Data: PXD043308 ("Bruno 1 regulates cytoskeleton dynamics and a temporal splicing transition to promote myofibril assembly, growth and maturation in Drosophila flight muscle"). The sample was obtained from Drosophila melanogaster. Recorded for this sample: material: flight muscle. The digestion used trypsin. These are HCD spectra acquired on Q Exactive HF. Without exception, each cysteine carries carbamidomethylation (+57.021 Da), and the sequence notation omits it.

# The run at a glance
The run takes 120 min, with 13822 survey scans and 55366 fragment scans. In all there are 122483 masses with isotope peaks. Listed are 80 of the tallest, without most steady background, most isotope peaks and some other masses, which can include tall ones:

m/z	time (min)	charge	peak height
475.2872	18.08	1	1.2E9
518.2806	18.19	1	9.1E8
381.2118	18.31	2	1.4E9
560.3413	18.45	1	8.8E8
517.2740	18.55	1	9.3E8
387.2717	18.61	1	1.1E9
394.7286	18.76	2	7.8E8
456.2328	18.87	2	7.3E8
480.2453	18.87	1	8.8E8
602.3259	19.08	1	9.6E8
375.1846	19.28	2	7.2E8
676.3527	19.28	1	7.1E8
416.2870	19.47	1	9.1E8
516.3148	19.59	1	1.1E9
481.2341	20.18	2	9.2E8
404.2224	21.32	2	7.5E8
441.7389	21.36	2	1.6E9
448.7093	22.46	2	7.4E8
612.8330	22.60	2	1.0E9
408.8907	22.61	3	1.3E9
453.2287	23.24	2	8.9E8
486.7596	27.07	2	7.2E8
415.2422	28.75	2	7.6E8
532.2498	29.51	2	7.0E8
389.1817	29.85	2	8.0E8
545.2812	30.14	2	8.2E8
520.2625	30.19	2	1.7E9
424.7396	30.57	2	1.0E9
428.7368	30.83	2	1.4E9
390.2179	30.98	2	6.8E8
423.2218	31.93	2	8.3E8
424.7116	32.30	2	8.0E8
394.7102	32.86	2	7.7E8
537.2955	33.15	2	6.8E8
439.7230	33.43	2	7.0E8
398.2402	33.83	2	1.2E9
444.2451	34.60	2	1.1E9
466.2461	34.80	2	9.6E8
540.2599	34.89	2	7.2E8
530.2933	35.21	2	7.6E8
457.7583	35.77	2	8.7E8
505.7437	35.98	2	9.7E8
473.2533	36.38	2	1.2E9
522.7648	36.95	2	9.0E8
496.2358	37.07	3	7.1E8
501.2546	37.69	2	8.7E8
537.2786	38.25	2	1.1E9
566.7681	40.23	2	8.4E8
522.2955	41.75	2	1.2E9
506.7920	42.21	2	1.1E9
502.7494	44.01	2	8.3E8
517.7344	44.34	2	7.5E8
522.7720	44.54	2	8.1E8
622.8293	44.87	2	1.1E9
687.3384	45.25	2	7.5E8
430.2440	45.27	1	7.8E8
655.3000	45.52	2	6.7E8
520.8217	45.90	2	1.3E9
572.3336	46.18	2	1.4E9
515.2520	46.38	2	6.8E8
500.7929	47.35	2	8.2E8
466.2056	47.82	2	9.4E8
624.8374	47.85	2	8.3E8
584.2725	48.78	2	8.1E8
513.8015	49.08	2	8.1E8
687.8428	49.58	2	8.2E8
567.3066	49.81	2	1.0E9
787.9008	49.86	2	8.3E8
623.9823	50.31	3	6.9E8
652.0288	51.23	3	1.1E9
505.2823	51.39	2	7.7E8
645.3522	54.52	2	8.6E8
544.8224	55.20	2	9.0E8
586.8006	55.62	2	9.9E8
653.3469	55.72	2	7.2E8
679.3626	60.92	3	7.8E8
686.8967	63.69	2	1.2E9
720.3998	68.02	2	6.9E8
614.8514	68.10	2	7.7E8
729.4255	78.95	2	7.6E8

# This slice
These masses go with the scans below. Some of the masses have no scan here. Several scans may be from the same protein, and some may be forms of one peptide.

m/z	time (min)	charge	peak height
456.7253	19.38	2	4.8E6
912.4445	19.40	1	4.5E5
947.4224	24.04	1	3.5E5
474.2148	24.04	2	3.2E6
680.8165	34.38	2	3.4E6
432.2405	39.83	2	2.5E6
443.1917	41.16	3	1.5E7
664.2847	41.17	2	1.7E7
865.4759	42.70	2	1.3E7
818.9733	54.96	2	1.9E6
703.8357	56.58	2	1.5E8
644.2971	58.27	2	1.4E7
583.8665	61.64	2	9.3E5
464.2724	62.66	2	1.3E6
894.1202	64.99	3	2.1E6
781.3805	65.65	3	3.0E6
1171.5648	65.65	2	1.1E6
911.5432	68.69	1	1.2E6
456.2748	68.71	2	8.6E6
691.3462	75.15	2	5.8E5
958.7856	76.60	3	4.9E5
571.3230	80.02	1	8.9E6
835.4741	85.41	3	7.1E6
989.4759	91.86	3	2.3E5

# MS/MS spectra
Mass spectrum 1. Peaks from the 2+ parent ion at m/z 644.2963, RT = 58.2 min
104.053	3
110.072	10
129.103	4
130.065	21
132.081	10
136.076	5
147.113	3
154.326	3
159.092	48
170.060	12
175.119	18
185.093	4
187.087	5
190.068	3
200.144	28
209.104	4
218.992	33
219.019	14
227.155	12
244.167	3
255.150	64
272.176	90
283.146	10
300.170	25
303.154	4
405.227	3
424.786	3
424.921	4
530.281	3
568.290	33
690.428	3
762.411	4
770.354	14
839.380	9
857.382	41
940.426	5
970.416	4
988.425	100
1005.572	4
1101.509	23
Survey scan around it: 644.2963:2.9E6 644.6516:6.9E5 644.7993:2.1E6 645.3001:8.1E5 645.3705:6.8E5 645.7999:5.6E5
Ions assigned:
- 175.12: y(1) +R
- 405.23: y(3) +MV
- 568.29: y(4) +Y
- 770.35: y(6) +SD
- 857.38: y(7) +S
- 988.43: y(8) +M
- 1101.51: y(9) +L
- 300.17: b(2) +WL
- 839.38: y(7)-H2O
- 970.42: y(8)-H2O
- 272.18: a(2)
- 104.05: immonium M
- 136.08: immonium Y
- 159.09: immonium W
Plausible peptides:
- WLMSSDYMVR: confident
Source protein: Protein Obscurin (Obsc, A8DYP0)

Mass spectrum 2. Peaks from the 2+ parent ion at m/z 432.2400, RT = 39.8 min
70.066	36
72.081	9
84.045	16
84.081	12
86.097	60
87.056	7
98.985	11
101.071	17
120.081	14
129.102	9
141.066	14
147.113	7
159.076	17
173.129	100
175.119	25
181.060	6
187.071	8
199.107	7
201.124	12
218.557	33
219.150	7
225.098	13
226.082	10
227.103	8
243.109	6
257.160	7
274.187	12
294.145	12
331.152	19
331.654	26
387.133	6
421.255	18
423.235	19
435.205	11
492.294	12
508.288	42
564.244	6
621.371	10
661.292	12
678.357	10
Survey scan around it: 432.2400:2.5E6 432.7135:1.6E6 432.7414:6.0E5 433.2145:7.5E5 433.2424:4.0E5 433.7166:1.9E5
Ions assigned:
- 175.12: y(1) +R
- 274.19: y(2) +V
- 421.26: y(3) +F
- 508.29: y(4) +S
- 621.37: y(5) +I
- 243.11: b(2) +QN
- 257.16: y(2)-NH3
- 225.10: b(2)-H2O
- 226.08: b(2)-NH3
- 101.07: a(1)
- 423.24: prec-H2O 2+
- 72.08: immonium V
- 84.05: immonium Q-NH3
- 86.10: immonium L/I
- 87.06: immonium N
- 120.08: immonium F
Plausible peptides:
- QNISFVR: confident
Source protein: Protein Obscurin (Obsc, A8DYP0)

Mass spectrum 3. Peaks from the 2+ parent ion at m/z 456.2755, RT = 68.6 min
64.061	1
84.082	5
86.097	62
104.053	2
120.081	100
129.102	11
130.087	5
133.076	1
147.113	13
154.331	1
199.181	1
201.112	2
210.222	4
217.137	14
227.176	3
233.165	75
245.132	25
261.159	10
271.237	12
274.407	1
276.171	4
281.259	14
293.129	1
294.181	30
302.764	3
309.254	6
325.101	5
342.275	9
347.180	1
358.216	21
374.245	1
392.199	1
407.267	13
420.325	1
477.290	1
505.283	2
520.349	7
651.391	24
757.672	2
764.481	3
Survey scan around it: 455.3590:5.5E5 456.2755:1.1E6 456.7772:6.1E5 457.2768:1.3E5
Ions assigned:
- 147.11: y(1) +K
- 294.18: y(2) +F
- 407.27: y(3) +L
- 520.35: y(4) +L
- 651.39: y(5) +M
- 764.48: y(6) +I
- 261.16: b(2) +FI
- 392.20: b(3) +M
- 505.28: b(4) +L
- 129.10: y(1)-H2O
- 130.09: y(1)-NH3
- 276.17: y(2)-H2O
- 233.17: a(2)
- 477.29: a(4)
- 199.18: int LL-CO
- 217.14: int IM-CO
- 227.18: int LL
- 245.13: int IM
- 358.22: int IML
- 374.25: int LLF
- 84.08: immonium K-NH3
- 86.10: immonium L/I
- 104.05: immonium M
- 120.08: immonium F
Plausible peptides:
- FIMLLFK: confident
Source protein: Protein Obscurin (Obsc, A8DYP0)

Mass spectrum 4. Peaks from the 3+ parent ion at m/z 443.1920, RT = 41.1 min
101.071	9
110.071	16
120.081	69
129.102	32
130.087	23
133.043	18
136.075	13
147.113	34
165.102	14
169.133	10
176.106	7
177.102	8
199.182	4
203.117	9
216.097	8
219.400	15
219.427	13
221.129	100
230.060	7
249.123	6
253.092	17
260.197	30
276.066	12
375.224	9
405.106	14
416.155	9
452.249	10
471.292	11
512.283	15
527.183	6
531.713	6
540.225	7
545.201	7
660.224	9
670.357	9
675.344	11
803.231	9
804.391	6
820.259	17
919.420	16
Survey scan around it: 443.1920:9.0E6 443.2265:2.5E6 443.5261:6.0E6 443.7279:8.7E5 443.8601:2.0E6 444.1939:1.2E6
Ions assigned:
- 147.11: y(1) +K
- 260.20: y(2) +L
- 375.22: y(3) +D
- 512.28: y(4) +H
- 675.34: y(5) +Y
- 804.39: y(6) +E
- 919.42: y(7) +D
- 540.23: y(8) 2+ +C
- 249.12: b(2) +TF
- 129.10: y(1)-H2O
- 130.09: y(1)-NH3
- 531.71: y(8)-NH3 2+
- 221.13: a(2)
- 253.09: int HD
- 276.07: int CD
- 405.11: int CDE
- 416.16: int YHD
- 545.20: int DEYH
- 110.07: immonium H
- 120.08: immonium F
- 133.04: immonium C(cam)
- 136.08: immonium Y
Plausible peptides:
- TFCDEYHDLK: confident
Source protein: Protein Obscurin (Obsc, A8DYP0)

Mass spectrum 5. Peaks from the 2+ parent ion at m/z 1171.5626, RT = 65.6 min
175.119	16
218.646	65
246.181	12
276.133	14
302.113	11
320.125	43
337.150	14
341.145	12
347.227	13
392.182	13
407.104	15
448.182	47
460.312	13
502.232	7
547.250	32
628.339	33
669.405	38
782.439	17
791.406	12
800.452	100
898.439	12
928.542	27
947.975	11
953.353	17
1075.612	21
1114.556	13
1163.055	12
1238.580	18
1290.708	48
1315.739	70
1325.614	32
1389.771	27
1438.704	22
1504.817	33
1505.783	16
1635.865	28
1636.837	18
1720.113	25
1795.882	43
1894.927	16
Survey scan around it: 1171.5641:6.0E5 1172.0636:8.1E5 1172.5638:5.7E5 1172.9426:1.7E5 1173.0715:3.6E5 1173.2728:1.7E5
Ions assigned:
- 246.18: y(2) +VK
- 347.23: y(3) +T
- 460.31: y(4) +L
- 800.45: y(7) +PNE
- 928.54: y(8) +K
- 1075.61: y(9) +F
- 1290.71: y(11) +SQ
- 1389.77: y(12) +V
- 1504.82: y(13) +D
- 1795.88: y(15) +CM
- 898.44: y(15) 2+
- 1894.93: y(16) +V
- 947.98: y(16) 2+
- 320.13: b(3) +DGF
- 448.18: b(4) +Q
- 547.25: b(5) +V
- 953.35: b(8) +CMD
- 782.44: y(7)-H2O
- 302.11: b(3)-H2O
- 1163.06: prec-NH3 2+
- 276.13: int FQ
- 341.15: int PNE
- 407.10: int CMD
Plausible peptides:
- DGFQVCMDVSQFKPNELTVK: confident
Source protein: Heat shock protein 27 (Hsp27, P02518)

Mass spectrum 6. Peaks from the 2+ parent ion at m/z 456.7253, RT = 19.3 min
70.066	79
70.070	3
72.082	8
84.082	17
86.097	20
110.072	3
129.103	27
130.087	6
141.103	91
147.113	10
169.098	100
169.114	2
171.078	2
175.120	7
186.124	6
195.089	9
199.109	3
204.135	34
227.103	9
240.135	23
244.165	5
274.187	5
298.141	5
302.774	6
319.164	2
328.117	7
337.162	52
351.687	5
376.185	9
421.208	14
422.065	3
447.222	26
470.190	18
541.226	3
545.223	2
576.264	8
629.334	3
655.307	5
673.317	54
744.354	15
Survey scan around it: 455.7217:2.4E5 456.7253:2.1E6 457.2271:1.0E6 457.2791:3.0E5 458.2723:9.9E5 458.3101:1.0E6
Ions assigned:
- 147.11: y(1) +K
- 204.14: y(2) +G
- 319.16: y(3) +D
- 376.19: y(4) +G
- 447.22: y(5) +A
- 576.26: y(6) +E
- 673.32: y(7) +P
- 337.16: y(7) 2+
- 744.35: y(8) +A
- 421.21: y(9) 2+ +P
- 169.10: b(2) +AP
- 240.14: b(3) +A
- 129.10: y(1)-H2O
- 130.09: y(1)-NH3
- 186.12: y(2)-H2O
- 655.31: y(7)-H2O
- 141.10: a(2)
- 199.11: int PE-CO
- 227.10: int PE
- 298.14: int APE
- 470.19: int PEAGD
- 70.07: immonium P
- 84.08: immonium K-NH3
Plausible peptides:
- APAPEAGDGK: confident
Source protein: Heat shock protein 27 (Hsp27, P02518)

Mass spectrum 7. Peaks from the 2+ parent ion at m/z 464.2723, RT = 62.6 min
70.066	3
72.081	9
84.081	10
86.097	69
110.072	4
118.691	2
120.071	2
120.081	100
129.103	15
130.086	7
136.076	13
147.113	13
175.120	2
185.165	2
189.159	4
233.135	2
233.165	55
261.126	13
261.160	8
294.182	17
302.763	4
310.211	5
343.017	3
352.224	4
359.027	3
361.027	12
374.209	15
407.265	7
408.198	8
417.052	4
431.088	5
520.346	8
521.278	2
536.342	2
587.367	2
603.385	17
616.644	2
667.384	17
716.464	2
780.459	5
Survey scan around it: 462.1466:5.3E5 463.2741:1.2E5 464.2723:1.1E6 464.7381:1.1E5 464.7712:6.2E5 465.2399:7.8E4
Against scan 3, the neutral mass is about 15.99 Da heavier. Recurring here: that scan's b(2), y(1), y(2), y(3) and y(4). Shifted by that mass: that scan's b(3) to 408.20, b(4) to 521.28, y(5) to 667.38, y(6) to 780.46.
Ions assigned:
- 147.11: y(1) +K
- 294.18: y(2) +F
- 407.27: y(3) +L
- 520.35: y(4) +L
- 667.38: y(5) +M[Oxidation]
- 780.46: y(6) +I
- 261.16: b(2) +FI
- 408.20: b(3) +M[Oxidation]
- 521.28: b(4) +L
- 129.10: y(1)-H2O
- 130.09: y(1)-NH3
- 603.39: y(5)-CH4SO
- 233.17: a(2)
- 261.13: int IM[Oxidation]
- 374.21: int IM[Oxidation]L
- 84.08: immonium K-NH3
- 86.10: immonium L/I
- 120.08: immonium F
Plausible peptides:
- FIM[Oxidation]LLFK: confident
Source protein: Protein Obscurin (Obsc, A8DYP0)

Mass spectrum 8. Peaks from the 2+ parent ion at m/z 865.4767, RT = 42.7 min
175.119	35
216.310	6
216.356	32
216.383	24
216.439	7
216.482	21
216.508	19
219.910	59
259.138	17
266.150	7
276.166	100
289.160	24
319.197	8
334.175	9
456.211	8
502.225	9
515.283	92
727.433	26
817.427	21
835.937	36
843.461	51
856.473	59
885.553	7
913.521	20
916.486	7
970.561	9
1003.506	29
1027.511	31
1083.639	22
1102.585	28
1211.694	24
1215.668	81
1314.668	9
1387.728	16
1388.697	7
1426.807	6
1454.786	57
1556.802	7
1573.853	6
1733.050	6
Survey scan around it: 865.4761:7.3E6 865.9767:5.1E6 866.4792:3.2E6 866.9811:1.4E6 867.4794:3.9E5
Ions assigned: none
Plausible peptides: unidentified

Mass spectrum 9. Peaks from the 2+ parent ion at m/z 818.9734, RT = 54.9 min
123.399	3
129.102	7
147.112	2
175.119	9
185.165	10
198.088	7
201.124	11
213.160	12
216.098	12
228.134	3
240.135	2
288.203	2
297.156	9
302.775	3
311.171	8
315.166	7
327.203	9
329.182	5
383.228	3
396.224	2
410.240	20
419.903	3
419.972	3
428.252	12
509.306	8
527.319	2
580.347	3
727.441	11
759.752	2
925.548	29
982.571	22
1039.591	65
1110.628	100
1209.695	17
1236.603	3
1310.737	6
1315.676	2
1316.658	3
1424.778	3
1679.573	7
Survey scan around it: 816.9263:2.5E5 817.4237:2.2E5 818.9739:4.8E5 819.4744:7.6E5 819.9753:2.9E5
Ions assigned:
- 175.12: y(1) +R
- 288.20: y(2) +L
- 727.44: y(6)
- 925.55: y(8) +PT
- 982.57: y(9) +G
- 1039.59: y(10) +G
- 1110.63: y(11) +A
- 1209.70: y(12) +V
- 1310.74: y(13) +T
- 1424.78: y(14) +N
- 213.16: b(2) +VL
- 327.20: b(3) +N
- 428.25: b(4) +T
- 527.32: b(5) +V
- 410.24: b(4)-H2O
- 509.31: b(5)-H2O
- 580.35: b(6)-H2O
- 185.17: a(2)
- 198.09: int NT-H2O
- 201.12: int TV
- 216.10: int NT
- 228.13: int LN
- 297.16: int NTV-H2O
- 311.17: int LNT-H2O
- 315.17: int NTV
- 329.18: int LNT
Plausible peptides:
- VLNTVAGGPTPTQLLR: confident
Source protein: Protein Obscurin (Obsc, A8DYP0)

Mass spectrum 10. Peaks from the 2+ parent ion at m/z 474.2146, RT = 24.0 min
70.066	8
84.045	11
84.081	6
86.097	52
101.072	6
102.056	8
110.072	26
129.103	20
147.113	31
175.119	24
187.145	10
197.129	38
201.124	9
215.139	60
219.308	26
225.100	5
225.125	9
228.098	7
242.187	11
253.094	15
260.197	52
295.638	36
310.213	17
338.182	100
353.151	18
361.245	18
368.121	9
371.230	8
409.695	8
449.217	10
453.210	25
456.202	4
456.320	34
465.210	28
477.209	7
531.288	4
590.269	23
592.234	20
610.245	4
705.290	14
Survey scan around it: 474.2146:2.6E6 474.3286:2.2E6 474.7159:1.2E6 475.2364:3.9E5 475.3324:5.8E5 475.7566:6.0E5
Ions assigned:
- 175.12: y(1) +R
- 338.18: y(2) +Y
- 453.21: y(3) +D
- 590.27: y(4) +H
- 295.64: y(4) 2+
- 705.29: y(5) +D
- 353.15: y(5) 2+
- 409.70: y(6) 2+ +L
- 610.25: b(5)
- 225.13: b(2)-H2O
- 477.21: b(4)-H2O
- 592.23: b(5)-H2O
- 102.06: a(1)
- 215.14: a(2)
- 465.21: prec-H2O 2+
- 225.10: int DH-CO
- 253.09: int DH
- 368.12: int DHD
- 84.05: immonium E-H2O
- 86.10: immonium L/I
- 110.07: immonium H
Plausible peptides:
- ELDHDYR: confident
Source protein: Heat shock protein 27 (Hsp27, P02518)

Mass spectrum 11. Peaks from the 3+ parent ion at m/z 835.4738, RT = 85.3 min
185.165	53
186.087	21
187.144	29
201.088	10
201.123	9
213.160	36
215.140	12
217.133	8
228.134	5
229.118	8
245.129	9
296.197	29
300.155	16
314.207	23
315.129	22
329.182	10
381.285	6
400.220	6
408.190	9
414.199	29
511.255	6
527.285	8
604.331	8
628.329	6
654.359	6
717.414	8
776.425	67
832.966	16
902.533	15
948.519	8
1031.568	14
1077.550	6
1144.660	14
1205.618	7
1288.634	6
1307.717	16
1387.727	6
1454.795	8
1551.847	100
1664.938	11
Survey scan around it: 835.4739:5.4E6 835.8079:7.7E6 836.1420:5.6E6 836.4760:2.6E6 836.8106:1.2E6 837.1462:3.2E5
Ions assigned: none
Plausible peptides: unknown

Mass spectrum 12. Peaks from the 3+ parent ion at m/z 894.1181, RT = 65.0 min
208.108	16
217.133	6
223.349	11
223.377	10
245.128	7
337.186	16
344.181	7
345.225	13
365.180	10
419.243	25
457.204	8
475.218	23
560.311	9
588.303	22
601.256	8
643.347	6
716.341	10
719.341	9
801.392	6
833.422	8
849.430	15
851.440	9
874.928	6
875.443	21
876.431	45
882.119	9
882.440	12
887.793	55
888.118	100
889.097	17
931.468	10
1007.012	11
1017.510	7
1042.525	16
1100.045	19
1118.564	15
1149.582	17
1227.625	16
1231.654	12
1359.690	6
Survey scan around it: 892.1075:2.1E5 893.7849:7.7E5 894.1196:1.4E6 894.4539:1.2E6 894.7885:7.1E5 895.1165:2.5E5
Ions assigned: none
Plausible peptides: no peptide assigned

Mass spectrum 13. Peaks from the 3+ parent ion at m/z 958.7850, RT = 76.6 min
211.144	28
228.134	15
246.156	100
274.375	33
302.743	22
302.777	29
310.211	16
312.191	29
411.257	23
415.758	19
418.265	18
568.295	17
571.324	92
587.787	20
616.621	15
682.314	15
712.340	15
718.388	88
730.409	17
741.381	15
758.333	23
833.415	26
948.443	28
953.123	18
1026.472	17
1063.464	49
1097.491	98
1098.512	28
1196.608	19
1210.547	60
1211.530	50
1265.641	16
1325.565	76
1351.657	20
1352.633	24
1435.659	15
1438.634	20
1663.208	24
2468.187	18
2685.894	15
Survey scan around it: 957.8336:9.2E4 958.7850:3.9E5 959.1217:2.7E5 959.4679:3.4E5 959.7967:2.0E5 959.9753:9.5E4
Ions assigned:
- 246.16: y(2) +AR
- 571.32: y(5) +PID
- 718.39: y(6) +F
- 833.42: y(7) +D
- 948.44: y(8) +D
- 1063.46: y(9) +D
- 1210.55: y(10) +F
- 1325.57: y(11) +D
- 1438.63: y(12) +L
- 312.19: b(3) +TPL
- 411.26: b(4) +V
- 587.79: b(11) 2+
- 1435.66: b(13) +FN
- 211.14: int PL
- 228.13: int NL
- 310.21: int PLV
Plausible peptides:
- TPLVPHDLGEDFNLDFDDDFPIDAR at M+1: probable
Source protein: Otopterin-like a isoform p (OtopLa, A0A8K1YXJ9)

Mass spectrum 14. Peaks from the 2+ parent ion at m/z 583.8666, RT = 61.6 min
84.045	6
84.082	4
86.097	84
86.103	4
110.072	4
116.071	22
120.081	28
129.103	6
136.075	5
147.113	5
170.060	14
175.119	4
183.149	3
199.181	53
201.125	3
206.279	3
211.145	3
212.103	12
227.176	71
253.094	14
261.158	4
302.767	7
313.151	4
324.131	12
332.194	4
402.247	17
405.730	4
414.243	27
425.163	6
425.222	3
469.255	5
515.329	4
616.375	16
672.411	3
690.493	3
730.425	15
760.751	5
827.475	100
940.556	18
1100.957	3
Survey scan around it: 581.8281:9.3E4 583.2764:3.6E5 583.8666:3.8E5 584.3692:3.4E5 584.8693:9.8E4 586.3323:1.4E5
Ions assigned:
- 175.12: y(1) +R
- 402.25: y(4) +GLG
- 515.33: y(5) +L
- 616.38: y(6) +T
- 730.43: y(7) +N
- 827.48: y(8) +P
- 414.24: y(8) 2+
- 940.56: y(9) +L
- 227.18: b(2) +LL
- 405.73: y(8)-NH3 2+
- 199.18: a(2)
- 183.15: int LP-CO
- 211.15: int LP
- 212.10: int PN
- 313.15: int PNT
- 86.10: immonium L/I
Plausible peptides:
- LLLPNTLGLGR: confident
Source protein: Heat shock protein 27 (Hsp27, P02518)

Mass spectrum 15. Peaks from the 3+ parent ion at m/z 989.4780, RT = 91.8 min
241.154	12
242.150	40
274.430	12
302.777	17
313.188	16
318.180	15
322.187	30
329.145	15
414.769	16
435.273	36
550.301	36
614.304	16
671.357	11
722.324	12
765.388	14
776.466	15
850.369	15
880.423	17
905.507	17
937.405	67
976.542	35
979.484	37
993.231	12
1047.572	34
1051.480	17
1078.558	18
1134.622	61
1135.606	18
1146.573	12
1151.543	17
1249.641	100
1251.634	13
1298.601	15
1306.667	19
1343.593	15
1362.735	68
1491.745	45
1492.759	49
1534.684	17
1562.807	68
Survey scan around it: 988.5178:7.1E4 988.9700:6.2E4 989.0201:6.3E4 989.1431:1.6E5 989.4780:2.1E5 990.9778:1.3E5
Ions assigned: none
Plausible peptides: no reliable match

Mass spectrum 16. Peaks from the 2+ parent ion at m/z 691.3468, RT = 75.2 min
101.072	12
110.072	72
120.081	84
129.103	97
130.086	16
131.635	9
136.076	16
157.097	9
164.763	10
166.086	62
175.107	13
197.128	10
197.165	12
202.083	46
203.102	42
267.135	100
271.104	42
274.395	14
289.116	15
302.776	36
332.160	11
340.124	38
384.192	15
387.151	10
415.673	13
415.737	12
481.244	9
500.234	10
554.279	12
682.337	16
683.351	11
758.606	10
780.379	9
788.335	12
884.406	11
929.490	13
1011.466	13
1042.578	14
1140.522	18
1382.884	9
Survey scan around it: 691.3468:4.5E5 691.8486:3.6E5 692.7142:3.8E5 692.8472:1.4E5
Ions assigned:
- 166.09: y(1) +F
- 267.14: y(2) +T
- 202.08: b(2) +SN
- 289.12: b(3) +S
- 788.34: b(7)
- 271.10: b(3)-H2O
- 384.19: b(4)-H2O
- 884.41: b(8)-NH3
- 682.34: prec-H2O 2+
- 175.11: int TT-CO
- 203.10: int TT
- 387.15: int QEE
- 500.23: int IQEE
- 101.07: immonium Q
- 120.08: immonium F
Plausible peptides:
- SNSIQEELLTTF: probable
Source protein: Protein Obscurin (Obsc, A8DYP0)

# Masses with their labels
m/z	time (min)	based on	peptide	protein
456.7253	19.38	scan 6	APAPEAGDGK	Hsp27
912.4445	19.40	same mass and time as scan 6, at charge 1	APAPEAGDGK	Hsp27
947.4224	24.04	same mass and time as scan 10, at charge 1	ELDHDYR	Hsp27
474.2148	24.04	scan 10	ELDHDYR	Hsp27
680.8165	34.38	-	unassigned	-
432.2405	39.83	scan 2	QNISFVR	Obsc
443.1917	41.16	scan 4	TFCDEYHDLK	Obsc
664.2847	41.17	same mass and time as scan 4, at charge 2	TFCDEYHDLK	Obsc
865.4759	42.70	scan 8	unassigned	-
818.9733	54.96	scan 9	VLNTVAGGPTPTQLLR	Obsc
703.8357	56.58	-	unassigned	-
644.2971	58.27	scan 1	WLMSSDYMVR	Obsc
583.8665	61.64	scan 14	LLLPNTLGLGR	Hsp27
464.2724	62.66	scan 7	FIM[Oxidation]LLFK	Obsc
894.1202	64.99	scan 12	unassigned	-
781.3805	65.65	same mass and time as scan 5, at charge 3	DGFQVCMDVSQFKPNELTVK	Hsp27
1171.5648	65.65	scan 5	DGFQVCMDVSQFKPNELTVK	Hsp27
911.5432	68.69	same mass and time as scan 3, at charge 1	FIMLLFK	Obsc
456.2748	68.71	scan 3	FIMLLFK	Obsc
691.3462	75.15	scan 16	SNSIQEELLTTF	Obsc
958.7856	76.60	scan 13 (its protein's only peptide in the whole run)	TPLVPHDLGEDFNLDFDDDFPIDAR at M+1	OtopLa (rests on one peptide)
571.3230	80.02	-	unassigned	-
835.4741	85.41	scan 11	unassigned	-
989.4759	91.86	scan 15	unassigned	-

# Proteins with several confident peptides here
- Scans 1, 2, 3, 4, 7, 9 and 16: 6 peptides of Protein Obscurin (Obsc, A8DYP0). These scans cover residues 4104-4110, 4127-4133, 4150-4159, 4173-4182 and 4191-4218 of its 4218 residues.
- Scans 5, 6, 10 and 14: 4 peptides of Heat shock protein 27 (Hsp27, P02518). These scans cover residues 12-18, 44-54, 88-107 and 191-200 of its 213 residues.